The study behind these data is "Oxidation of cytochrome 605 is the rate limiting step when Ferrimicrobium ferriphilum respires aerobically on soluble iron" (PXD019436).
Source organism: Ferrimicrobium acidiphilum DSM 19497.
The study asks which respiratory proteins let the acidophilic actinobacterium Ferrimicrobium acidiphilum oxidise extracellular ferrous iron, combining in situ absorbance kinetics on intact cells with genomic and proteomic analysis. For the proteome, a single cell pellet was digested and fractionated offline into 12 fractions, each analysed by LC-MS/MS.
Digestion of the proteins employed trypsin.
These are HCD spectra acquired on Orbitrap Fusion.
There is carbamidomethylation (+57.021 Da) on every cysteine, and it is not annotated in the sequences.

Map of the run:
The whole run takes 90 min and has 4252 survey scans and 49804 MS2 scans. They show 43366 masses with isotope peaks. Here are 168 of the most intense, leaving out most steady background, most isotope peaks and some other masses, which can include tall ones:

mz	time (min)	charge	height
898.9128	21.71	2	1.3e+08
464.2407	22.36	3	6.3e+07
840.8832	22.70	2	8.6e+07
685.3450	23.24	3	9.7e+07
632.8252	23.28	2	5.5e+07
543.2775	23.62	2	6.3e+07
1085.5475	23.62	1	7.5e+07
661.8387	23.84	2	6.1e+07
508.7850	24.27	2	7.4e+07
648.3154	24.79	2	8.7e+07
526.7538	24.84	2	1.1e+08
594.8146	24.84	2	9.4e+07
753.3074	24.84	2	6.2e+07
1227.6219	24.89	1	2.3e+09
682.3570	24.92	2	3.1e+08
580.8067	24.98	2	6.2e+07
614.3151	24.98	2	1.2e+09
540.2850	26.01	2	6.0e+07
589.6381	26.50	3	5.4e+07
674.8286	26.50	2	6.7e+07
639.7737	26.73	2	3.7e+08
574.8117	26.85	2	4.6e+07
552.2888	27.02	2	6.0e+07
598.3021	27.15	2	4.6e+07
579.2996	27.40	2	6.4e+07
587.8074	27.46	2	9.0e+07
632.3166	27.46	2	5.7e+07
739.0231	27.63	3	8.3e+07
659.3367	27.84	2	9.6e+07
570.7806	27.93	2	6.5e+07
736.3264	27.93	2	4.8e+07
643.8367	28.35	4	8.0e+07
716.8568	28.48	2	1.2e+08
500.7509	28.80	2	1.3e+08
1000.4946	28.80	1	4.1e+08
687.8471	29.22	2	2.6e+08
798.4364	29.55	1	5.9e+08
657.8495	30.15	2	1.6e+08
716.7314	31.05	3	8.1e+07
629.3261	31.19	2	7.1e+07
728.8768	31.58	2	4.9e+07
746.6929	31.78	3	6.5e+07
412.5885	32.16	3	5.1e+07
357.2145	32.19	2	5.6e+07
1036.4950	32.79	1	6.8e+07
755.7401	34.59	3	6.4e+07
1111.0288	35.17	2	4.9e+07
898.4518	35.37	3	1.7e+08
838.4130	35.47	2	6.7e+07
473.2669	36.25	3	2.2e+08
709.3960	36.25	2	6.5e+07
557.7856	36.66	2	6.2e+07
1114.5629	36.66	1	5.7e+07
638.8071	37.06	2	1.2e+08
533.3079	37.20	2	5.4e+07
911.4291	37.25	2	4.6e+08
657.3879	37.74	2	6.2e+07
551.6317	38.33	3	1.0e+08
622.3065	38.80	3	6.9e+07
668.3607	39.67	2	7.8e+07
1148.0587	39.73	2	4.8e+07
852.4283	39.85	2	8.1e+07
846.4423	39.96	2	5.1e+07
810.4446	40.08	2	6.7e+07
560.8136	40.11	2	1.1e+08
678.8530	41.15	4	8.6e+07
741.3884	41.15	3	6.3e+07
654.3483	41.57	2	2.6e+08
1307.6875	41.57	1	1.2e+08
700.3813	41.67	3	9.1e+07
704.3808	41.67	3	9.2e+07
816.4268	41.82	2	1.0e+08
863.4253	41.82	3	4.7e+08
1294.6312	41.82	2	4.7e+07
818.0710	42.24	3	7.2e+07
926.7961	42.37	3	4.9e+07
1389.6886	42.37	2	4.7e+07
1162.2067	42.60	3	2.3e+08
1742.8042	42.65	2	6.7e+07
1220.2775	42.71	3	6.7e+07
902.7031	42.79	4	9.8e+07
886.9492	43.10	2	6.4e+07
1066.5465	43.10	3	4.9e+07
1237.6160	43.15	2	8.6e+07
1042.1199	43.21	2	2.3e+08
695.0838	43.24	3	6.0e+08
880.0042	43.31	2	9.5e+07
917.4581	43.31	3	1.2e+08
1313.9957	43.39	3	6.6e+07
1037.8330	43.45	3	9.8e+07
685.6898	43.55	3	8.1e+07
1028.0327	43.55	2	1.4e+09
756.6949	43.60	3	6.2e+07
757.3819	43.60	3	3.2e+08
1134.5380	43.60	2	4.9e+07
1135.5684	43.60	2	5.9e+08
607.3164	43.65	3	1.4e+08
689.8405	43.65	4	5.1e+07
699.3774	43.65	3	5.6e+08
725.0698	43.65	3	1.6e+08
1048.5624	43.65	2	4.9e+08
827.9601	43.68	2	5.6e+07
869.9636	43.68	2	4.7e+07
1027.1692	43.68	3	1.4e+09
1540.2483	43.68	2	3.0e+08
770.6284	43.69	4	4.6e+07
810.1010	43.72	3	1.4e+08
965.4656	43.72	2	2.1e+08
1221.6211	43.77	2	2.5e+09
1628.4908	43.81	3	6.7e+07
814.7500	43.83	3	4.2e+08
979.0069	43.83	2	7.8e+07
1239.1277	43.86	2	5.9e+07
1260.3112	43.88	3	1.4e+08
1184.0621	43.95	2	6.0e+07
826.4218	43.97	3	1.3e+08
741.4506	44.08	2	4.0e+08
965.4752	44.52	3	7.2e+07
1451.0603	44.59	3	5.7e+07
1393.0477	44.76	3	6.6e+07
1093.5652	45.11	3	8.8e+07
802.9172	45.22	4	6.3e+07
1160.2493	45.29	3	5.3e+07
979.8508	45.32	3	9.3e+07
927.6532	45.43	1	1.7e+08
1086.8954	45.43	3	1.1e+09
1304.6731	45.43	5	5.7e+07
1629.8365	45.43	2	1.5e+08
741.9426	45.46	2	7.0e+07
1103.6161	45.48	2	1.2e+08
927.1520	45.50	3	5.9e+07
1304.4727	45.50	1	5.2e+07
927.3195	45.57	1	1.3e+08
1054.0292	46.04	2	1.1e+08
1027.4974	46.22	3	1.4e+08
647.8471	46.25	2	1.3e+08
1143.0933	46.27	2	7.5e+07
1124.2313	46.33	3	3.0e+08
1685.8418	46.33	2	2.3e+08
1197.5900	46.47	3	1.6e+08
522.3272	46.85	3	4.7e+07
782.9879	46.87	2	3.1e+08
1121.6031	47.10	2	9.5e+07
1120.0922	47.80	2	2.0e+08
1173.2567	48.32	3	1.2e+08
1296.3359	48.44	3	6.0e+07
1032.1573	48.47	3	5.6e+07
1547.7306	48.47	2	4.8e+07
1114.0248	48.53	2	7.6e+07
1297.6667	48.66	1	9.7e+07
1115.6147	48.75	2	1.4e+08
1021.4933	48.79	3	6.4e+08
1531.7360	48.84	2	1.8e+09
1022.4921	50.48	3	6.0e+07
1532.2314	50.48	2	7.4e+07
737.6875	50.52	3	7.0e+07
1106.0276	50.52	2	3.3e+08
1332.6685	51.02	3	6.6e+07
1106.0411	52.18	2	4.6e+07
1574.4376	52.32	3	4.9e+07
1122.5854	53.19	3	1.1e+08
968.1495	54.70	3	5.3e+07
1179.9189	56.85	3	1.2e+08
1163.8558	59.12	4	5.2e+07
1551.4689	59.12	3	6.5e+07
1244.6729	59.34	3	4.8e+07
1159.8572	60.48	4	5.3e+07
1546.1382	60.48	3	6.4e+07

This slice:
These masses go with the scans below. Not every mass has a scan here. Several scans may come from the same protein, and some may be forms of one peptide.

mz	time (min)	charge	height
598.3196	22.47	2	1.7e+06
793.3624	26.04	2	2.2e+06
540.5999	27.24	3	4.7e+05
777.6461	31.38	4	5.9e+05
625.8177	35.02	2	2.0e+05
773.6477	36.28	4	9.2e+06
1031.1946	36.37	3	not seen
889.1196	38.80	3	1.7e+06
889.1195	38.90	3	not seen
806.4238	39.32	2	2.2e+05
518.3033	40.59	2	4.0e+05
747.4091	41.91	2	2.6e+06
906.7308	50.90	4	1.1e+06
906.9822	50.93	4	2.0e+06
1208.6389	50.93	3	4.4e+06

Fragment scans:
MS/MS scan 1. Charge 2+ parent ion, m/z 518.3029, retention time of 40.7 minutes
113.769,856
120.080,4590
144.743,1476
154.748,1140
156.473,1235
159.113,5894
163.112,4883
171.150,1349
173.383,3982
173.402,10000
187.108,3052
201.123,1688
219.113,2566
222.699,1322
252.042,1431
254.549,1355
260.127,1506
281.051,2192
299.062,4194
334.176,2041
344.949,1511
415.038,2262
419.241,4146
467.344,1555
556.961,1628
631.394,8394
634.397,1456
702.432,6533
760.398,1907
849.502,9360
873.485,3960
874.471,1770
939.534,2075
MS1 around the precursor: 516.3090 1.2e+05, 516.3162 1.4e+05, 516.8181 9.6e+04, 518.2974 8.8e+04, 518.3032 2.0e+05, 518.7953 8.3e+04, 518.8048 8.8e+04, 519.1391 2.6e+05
Candidate: SVFAIVPFR, probability 98%
Protein: Enterobactin exporter EntS (FEAC_10580, A0A0D8FV06)
Peak assignments: 849.502 y7, 631.394 y5, 702.432 y6, 159.113 a2, 120.080 imm(F), 419.241 y3, 187.108 b2, 219.113 int. FA, 334.176 b3

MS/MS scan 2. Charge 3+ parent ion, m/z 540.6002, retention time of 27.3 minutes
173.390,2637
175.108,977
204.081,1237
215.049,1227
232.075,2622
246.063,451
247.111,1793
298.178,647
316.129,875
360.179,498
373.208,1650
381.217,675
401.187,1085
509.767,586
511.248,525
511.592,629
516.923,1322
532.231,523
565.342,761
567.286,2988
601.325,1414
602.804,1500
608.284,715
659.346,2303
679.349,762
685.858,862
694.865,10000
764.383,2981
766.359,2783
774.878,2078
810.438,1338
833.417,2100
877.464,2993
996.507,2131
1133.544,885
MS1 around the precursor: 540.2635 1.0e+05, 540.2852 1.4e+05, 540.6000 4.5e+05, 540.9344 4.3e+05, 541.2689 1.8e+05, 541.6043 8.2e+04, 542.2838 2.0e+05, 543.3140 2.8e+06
Candidate: ACALAHGEGSTALSFK, probability 99%
Protein: Uncharacterized protein (FEAC_24340, A0A0D8FRA0)
Peak assignments: 694.865 y14^2, 567.286 y11^2, 766.359 y15-17^2, 232.075 b2, 659.346 y13^2, 996.507 y10, 774.878 y15^2, 373.208 int. STAL, 602.804 y12^2, 810.438 y8, 516.923 y15^3, 204.081 a2, 1133.544 y11, 685.858 y14-18^2, 565.342 y5, 381.217 y3

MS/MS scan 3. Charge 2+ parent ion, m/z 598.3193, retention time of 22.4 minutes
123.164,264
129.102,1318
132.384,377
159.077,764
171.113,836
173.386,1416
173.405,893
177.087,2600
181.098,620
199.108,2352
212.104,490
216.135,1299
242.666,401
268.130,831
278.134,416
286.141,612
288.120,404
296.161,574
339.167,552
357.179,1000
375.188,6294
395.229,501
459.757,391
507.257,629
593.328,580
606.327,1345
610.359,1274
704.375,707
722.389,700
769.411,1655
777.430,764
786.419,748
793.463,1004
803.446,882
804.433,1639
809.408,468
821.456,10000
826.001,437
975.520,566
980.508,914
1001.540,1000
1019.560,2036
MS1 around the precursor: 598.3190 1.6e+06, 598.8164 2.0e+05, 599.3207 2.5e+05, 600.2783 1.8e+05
Candidate: SKPNPPTVPTSA, probability 99%
Protein: Uncharacterized protein (FEAC_24340, A0A0D8FRA0)
Peak assignments: 821.456 b8, 375.188 y4, 177.087 y2, 199.108 b2-17, 1019.560 b10, 769.411 y8, 804.433 b8-17, 606.327 int. PNPPTV, 216.135 b2, 793.463 a8, 357.179 y4-18, 1001.540 b10-18, 980.508 y10, 803.446 b8-18, 268.130 int. PTS-18, 159.077 y2-18, 704.375 b7-18, 722.389 b7, 507.257 b5-17, 286.141 int. PTS, 593.328 int. PPTVPT, 296.161 b3-17, 395.229 int. PPTV, 212.104 int. PN, 278.134 y3, 459.757 b9^2

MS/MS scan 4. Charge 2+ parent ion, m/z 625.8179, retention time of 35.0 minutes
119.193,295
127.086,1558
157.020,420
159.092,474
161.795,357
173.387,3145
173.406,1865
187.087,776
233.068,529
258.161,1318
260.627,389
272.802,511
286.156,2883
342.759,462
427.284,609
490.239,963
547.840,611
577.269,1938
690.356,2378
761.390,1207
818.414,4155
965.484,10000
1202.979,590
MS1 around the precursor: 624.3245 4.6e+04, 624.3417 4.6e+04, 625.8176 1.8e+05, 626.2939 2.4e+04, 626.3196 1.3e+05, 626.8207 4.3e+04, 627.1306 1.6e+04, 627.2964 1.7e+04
Candidate: VWFGALSGNSGR, probability 99%
Protein: Enterobactin exporter EntS (FEAC_10580, A0A0D8FV06)
Peak assignments: 965.484 y10, 818.414 b8, 286.156 b2, 690.356 y7, 577.269 y6, 258.161 a2, 761.390 b7, 490.239 b4, 159.092 imm(W)

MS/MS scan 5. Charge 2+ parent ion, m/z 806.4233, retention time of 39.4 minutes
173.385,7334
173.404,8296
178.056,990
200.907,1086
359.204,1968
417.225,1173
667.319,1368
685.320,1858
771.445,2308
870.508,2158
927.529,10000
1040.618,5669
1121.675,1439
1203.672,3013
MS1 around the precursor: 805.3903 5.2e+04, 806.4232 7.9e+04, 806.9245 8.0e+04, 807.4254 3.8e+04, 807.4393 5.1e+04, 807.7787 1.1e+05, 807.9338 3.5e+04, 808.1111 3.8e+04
Candidate: SGTYYLGVEAVLSPR, probability 90%
Protein: Uncharacterized protein (FEAC_24340, A0A0D8FRA0)
Peak assignments: 927.529 y9, 1040.618 y10, 1203.672 y11, 771.445 y7, 870.508 y8, 359.204 y3, 685.320 b6, 667.319 b6-18

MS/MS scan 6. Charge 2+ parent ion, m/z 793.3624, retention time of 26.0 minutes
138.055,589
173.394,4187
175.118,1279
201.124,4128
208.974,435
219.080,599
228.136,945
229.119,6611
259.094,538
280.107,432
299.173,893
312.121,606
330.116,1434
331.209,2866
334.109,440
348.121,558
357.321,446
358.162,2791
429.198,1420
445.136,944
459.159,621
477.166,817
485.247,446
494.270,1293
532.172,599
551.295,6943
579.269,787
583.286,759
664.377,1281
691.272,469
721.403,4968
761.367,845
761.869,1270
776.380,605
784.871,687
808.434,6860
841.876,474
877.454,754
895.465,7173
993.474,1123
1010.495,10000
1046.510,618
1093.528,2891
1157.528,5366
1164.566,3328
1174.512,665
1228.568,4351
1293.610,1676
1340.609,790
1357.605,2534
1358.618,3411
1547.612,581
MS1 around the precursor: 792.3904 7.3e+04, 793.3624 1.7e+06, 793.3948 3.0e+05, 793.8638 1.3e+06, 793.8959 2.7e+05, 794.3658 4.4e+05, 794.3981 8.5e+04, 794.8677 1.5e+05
Candidate: VEEAM[+15.9949]DSSGLGYGVR, probability 99%
Protein: Homoserine kinase (thrB1, A0A0D8FVV6)
Peak assignments: 1010.495 y10, 895.465 y9, 551.295 y5, 808.434 y8, 229.119 b2, 1157.528 y11, 721.403 y7, 1228.568 y12, 201.124 a2, 1358.618 y13+i, 1164.566 y12-64, 1093.528 y11-64, 331.209 y3, 358.162 b3, 1357.605 y13, 1293.610 y13-64, 429.198 b4, 494.270 y4, 664.377 y6, 175.118 y1, 761.869 precursor-64^2+i, 993.474 y10-17, 228.136 int. GLG, 761.367 precursor-64^2, 477.166 int. EEAM[+15.9949], 579.269 y11^2, 877.454 y9-18, 219.080 int. AM[+15.9949], 348.121 int. EAM[+15.9949], 259.094 int. EE, 334.109 int. AM[+15.9949]D

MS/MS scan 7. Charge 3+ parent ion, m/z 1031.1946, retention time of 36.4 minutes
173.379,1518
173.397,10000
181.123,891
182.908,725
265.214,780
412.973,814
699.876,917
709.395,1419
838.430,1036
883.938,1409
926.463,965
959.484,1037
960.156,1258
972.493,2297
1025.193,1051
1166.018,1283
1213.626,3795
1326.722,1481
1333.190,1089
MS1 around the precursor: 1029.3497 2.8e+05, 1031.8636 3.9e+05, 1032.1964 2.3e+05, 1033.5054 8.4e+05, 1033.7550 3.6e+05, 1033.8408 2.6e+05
Candidate: SKPNPPTVPTSATQAGCALGALGATMSGHLAK, probability 60%; something unlisted, probability 40%
Protein: Uncharacterized protein (FEAC_24340, A0A0D8FRA0), if the peptide is right
Peak assignments: 1213.626 y13, 972.493 y10, 1326.722 y14, 1333.190 y28^2, 1025.193 precursor-18^3, 959.484 b20-18^2

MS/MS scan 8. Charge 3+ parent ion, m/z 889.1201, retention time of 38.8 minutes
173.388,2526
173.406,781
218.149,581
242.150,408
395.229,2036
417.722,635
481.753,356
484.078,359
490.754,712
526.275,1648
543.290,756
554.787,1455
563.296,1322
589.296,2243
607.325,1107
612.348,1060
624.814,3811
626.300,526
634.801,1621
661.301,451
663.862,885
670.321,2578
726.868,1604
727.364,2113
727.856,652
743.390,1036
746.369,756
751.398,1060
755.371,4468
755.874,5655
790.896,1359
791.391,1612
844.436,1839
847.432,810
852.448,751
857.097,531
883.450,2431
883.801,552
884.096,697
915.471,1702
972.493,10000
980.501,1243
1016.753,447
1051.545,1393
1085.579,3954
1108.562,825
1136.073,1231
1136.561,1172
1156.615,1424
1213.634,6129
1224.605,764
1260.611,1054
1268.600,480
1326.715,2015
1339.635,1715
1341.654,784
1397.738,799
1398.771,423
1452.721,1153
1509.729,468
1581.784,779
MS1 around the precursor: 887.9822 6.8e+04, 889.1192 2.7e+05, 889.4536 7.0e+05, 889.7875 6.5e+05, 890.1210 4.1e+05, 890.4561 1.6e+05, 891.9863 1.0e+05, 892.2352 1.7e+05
Candidate: PPTVPTSATQAGCALGALGATMSGHLAK, probability 99%
Protein: Uncharacterized protein (FEAC_24340, A0A0D8FRA0)
Peak assignments: 972.493 y10, 1213.634 y13, 1085.579 y11, 883.450 precursor-17^3, 395.229 b4, 1326.715 y14, 844.436 y8, 1339.635 b14, 915.471 y9, 1156.615 y12, 1051.545 b11, 980.501 b10, 1136.073 y24^2, 1452.721 b15, 607.325 y13^2, 612.348 y6, 751.398 b8, 743.390 y7, 663.862 y14^2, 1108.562 b12, 1397.738 y15, 1224.605 b26^2, 543.290 y11^2, 852.448 b9, 218.149 y2, 1268.600 b13, 1509.729 b16, 242.150 int. ALG

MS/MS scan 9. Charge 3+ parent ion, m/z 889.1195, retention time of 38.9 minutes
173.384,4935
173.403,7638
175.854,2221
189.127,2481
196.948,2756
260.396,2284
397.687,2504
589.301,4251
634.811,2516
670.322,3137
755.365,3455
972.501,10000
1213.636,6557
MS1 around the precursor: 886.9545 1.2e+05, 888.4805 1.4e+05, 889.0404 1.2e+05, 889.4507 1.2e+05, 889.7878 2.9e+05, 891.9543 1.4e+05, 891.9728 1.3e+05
Candidate: PPTVPTSATQAGCALGALGATMSGHLAK, probability 60%; something unlisted, probability 40%
Protein: Uncharacterized protein (FEAC_24340, A0A0D8FRA0), if the peptide is right
Peak assignments: 972.501 y10, 1213.636 y13

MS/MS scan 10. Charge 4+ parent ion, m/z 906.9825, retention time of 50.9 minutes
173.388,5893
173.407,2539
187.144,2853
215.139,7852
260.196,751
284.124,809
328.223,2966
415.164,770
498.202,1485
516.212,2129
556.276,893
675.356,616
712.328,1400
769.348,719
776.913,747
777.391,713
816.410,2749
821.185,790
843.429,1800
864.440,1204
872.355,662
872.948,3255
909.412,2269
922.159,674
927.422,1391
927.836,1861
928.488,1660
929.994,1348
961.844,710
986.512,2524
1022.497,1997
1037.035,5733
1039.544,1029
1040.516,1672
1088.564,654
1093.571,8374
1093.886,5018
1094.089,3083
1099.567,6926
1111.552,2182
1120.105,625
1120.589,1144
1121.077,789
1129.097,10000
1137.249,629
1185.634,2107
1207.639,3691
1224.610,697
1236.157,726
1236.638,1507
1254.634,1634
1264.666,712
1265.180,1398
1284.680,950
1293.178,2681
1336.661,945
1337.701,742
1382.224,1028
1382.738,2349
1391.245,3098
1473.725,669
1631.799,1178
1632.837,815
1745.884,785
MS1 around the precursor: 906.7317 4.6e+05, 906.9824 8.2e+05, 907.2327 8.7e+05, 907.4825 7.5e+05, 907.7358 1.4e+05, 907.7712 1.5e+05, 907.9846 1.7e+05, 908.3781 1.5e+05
Candidate: TLIPGEMTPVGGTIALTNIIGTHEPFVDQFDVLK selected as M+1, probability 99%
Protein: Uncharacterized protein (FEAC_24340, A0A0D8FRA0)
Peak assignments: 1129.097 y20^2, 1093.571 y19^2, 215.139 b2, 1099.567 y31^3, 1037.035 y18^2, 1207.639 y10, 872.948 y15^2, 1391.245 y26^2, 328.223 b3, 187.144 a2, 816.410 y14^2, 1293.178 y24^2, 986.512 y17^2, 1382.738 y26-17^2, 516.212 int. PGEMT, 1185.634 y21^2, 927.836 y26^3, 843.429 b8, 1254.634 b13, 1236.638 b13-18, 864.440 y7, 1631.799 y14, 1120.589 y20-17^2, 1039.544 b10, 1382.224 y26-18^2, 1284.680 y24-17^2, 1336.661 y11, 284.124 int. PGE, 415.164 int. PGEM, 260.196 y2, 1236.157 y22^2, 1264.666 y23^2, 1473.725 y12, 1137.249 y32^3, 1120.105 y20-18^2

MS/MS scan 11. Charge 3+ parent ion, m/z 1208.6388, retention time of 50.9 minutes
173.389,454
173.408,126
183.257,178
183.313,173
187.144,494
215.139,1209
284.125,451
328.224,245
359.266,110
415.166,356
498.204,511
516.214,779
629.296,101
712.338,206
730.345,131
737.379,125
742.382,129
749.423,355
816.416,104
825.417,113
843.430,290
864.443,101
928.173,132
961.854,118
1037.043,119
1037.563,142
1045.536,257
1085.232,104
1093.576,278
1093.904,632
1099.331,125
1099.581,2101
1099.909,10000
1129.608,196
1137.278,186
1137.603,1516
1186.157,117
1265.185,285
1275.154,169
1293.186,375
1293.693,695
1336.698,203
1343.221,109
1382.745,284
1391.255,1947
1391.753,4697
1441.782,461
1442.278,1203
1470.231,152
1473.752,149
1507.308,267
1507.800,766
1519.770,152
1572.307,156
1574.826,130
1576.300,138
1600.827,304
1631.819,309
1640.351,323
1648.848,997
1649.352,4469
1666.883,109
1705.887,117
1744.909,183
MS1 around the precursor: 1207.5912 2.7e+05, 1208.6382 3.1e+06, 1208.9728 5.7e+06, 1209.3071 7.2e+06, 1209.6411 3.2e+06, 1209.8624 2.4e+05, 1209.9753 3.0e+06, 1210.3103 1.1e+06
Candidate: TLIPGEMTPVGGTIALTNIIGTHEPFVDQFDVLK, probability 90%
Protein: Uncharacterized protein (FEAC_24340, A0A0D8FRA0)
Peak assignments: 1391.753 y26^2+i, 1099.581 y31^3, 1391.255 y26^2, 215.139 b2, 1442.278 y27^2+i, 1648.848 y31^2, 516.214 int. PGEMT, 1507.800 y28^2+i, 1293.693 y24^2+i, 187.144 a2, 1441.782 y27^2, 284.125 int. PGE, 1293.186 y24^2, 415.166 int. PGEM, 749.423 y6, 1640.351 y31-17^2, 1631.819 y14, 843.430 b8, 1382.745 y26-17^2, 1093.576 y19^2, 1507.308 y28^2, 328.224 b3, 1336.698 y11, 1744.909 y15, 1473.752 y12, 742.382 b7, 737.379 y12^2, 1037.043 y18^2, 825.417 b8-18, 359.266 y3, 816.416 y14^2, 864.443 y7

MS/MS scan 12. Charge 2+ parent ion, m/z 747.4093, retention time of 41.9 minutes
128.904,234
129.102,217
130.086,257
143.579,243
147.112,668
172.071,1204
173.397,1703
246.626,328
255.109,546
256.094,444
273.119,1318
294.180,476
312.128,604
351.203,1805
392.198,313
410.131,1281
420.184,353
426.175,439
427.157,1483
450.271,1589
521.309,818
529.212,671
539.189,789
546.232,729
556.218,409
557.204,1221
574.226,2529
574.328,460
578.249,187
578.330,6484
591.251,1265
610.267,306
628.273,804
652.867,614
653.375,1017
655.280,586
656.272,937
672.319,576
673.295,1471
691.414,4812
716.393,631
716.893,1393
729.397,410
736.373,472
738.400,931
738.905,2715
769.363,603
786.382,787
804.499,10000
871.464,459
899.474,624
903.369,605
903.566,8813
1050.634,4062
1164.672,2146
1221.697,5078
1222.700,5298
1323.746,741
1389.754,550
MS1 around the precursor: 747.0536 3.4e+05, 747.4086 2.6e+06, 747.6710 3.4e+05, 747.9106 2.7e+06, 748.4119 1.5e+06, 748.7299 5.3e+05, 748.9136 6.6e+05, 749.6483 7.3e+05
Candidate: NGTGNFVLLGAVGFK, probability 99%
Protein: Uncharacterized protein (FEAC_24340, A0A0D8FRA0)
Peak assignments: 804.499 y8, 903.566 y9, 578.330 y6, 1222.700 y12+i, 1221.697 y12, 691.414 y7, 1050.634 y10, 574.226 b6-17, 1164.672 y11, 351.203 y3, 450.271 y4, 427.157 b5-17, 673.295 b7-17, 273.119 b3, 591.251 b6, 172.071 b2, 738.400 precursor-18^2, 521.309 y5, 786.382 b8-17, 147.112 y1, 652.867 y13-18^2, 312.128 b4-18, 255.109 b3-18, 294.180 y2, 574.328 y11-17^2, 256.094 b3-17, 426.175 b5-18, 420.184 int. TGNF, 130.086 y1-17, 129.102 y1-18

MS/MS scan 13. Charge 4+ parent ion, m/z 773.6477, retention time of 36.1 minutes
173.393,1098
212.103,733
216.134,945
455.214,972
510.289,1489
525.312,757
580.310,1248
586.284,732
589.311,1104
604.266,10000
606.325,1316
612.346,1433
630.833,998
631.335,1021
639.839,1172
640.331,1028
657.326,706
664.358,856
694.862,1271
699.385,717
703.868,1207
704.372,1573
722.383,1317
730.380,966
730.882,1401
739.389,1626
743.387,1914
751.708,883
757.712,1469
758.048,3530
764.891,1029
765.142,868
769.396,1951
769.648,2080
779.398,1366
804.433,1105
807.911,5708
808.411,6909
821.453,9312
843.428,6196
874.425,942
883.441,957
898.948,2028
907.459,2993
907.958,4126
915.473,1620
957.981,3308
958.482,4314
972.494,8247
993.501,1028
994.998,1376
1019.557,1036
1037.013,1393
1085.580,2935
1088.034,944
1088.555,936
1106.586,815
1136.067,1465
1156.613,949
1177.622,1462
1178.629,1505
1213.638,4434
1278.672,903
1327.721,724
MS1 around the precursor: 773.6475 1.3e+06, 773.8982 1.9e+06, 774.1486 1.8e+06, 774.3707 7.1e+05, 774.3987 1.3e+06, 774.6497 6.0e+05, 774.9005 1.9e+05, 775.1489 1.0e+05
Compared with scan 8, this peptide measures about 426.22 Da heavier. Recurring here: that scan's y6, y7, y9, y10, y11, y12, y13 and y24^2. Moved by the same mass: scan 8's b4 to 821.453 (b8 here), b8 to 1177.622 (b12 here), b9 to 1278.672 (b13 here).
Candidate: SKPNPPTVPTSATQAGCALGALGATMSGHLAK, probability 99%
Protein: Uncharacterized protein (FEAC_24340, A0A0D8FRA0)
Peak assignments: 821.453 b8, 972.494 y10, 808.411 y17^2+i, 843.428 y18^2, 807.911 y17^2, 1213.638 y13, 958.482 y20^2+i, 907.958 y19^2+i, 758.048 y24^3+i, 957.981 y20^2, 907.459 y19^2, 1085.580 y11, 769.648 precursor-17^4+i, 898.948 y19-17^2, 769.396 precursor-17^4, 743.387 y7, 739.389 b15^2, 915.473 y9, 704.372 b7-18, 1178.629 b12+i, 757.712 y24^3, 1136.067 y24^2, 1177.622 b12, 612.346 y6, 730.882 b15-18^2+i, 1037.013 y22^2, 994.998 b21-18^2, 779.398 y16^2, 722.383 b7, 606.325 int. PNPPTV, 694.862 b14-18^2, 580.310 b12-18^2, 703.868 b14^2, 639.839 b13^2, 804.433 b8-17, 589.311 b12^2, 1019.557 b10, 993.501 y21^2, 631.335 b13-18^2+i, 630.833 b13-18^2, 730.380 b15-18^2, 1156.613 y12, 216.134 b2, 874.425 b18-18^2, 1278.672 b13, 1106.586 b11, 525.312 y5, 212.103 int. PN, 586.284 int. PTSATQ, 699.385 y15^2

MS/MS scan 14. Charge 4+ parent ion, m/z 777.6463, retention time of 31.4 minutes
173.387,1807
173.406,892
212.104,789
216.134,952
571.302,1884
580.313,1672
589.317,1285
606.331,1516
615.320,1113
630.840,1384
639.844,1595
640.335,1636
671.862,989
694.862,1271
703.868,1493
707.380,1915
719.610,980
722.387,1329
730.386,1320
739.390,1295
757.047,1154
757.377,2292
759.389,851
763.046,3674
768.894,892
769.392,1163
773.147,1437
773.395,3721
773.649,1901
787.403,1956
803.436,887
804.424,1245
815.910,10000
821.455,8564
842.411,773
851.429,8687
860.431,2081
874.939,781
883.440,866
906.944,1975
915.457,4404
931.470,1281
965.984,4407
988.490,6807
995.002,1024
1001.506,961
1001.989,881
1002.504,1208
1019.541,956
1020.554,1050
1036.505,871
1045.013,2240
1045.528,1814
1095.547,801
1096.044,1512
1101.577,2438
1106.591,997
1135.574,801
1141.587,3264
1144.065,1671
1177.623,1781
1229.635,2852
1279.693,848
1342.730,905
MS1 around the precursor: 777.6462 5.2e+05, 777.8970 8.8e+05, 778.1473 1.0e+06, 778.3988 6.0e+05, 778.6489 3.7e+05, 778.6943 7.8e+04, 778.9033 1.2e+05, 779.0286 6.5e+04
Compared with scan 13, this peptide measures about 15.99 Da heavier. Recurring here: scan 13's b7, b8, b11, b12, b12^2, b13^2, b14^2 and b15^2. Moved by the same mass: scan 13's y7 to 759.389, y9 to 931.470, y10 to 988.490, y11 to 1101.577, y13 to 1229.635.
Candidate: SKPNPPTVPTSATQAGCALGALGATM[+15.9949]SGHLAK, probability 99%
Protein: Uncharacterized protein (FEAC_24340, A0A0D8FRA0)
Peak assignments: 815.910 y17^2, 851.429 y18^2, 821.455 b8, 988.490 y10, 965.984 y20^2, 915.457 y19^2, 773.395 precursor-17^4, 763.046 y24^3, 1229.635 y13, 1101.577 y11, 1045.013 y22^2, 860.431 y8, 906.944 y19-17^2, 787.403 y16^2, 707.380 y15^2, 773.649 precursor-17^4+i, 1177.623 b12, 580.313 b12-18^2, 1144.065 y24^2, 639.844 b13^2, 606.331 int. PNPPTV, 1096.044 y23^2+i, 703.868 b14^2, 773.147 precursor-18^4, 630.840 b13-18^2, 722.387 b7, 730.386 b15-18^2, 739.390 b15^2, 589.317 b12^2, 931.470 y9, 694.862 b14-18^2, 804.424 b8-17, 615.320 y13^2, 995.002 b21-18^2, 1106.591 b11, 671.862 y14^2, 1001.506 y21^2, 216.134 b2, 1342.730 y14, 803.436 b8-18, 1036.505 y22-17^2, 883.440 b18^2, 759.389 y7, 1095.547 y23^2, 212.104 int. PN, 842.411 y8-18

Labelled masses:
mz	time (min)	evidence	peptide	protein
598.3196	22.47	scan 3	SKPNPPTVPTSA	Uncharacterized protein (A0A0D8FRA0)
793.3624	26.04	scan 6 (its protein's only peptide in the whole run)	VEEAM[+15.9949]DSSGLGYGVR	thrB1 (rests on one peptide)
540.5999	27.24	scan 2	ACALAHGEGSTALSFK	Uncharacterized protein (A0A0D8FRA0)
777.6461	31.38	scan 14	SKPNPPTVPTSATQAGCALGALGATM[+15.9949]SGHLAK	Uncharacterized protein (A0A0D8FRA0)
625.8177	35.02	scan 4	VWFGALSGNSGR	Enterobactin exporter EntS (A0A0D8FV06)
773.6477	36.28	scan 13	SKPNPPTVPTSATQAGCALGALGATMSGHLAK	Uncharacterized protein (A0A0D8FRA0)
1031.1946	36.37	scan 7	SKPNPPTVPTSATQAGCALGALGATMSGHLAK (uncertain)	Uncharacterized protein (A0A0D8FRA0), if the peptide is right
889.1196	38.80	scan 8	PPTVPTSATQAGCALGALGATMSGHLAK	Uncharacterized protein (A0A0D8FRA0)
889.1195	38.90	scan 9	PPTVPTSATQAGCALGALGATMSGHLAK (uncertain)	Uncharacterized protein (A0A0D8FRA0), if the peptide is right
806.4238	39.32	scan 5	SGTYYLGVEAVLSPR	Uncharacterized protein (A0A0D8FRA0)
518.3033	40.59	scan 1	SVFAIVPFR	Enterobactin exporter EntS (A0A0D8FV06)
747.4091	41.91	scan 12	NGTGNFVLLGAVGFK	Uncharacterized protein (A0A0D8FRA0)
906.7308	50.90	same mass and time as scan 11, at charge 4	TLIPGEMTPVGGTIALTNIIGTHEPFVDQFDVLK	Uncharacterized protein (A0A0D8FRA0)
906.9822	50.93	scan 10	TLIPGEMTPVGGTIALTNIIGTHEPFVDQFDVLK selected as M+1	Uncharacterized protein (A0A0D8FRA0)
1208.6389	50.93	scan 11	TLIPGEMTPVGGTIALTNIIGTHEPFVDQFDVLK	Uncharacterized protein (A0A0D8FRA0)

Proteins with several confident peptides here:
- Scans 1 and 4: 2 peptides of Enterobactin exporter EntS (FEAC_10580, A0A0D8FV06). These scans cover residues 16-24 and 26-37 of its 441 residues.
- Scans 2, 3, 5, 8, 10, 11, 12, 13 and 14: 7 peptides of Uncharacterized protein (FEAC_24340, A0A0D8FRA0). These scans cover residues 49-80, 90-104, 221-236, 252-285 and 304-318 of its 683 residues. Scans 7 and 9 may belong here too.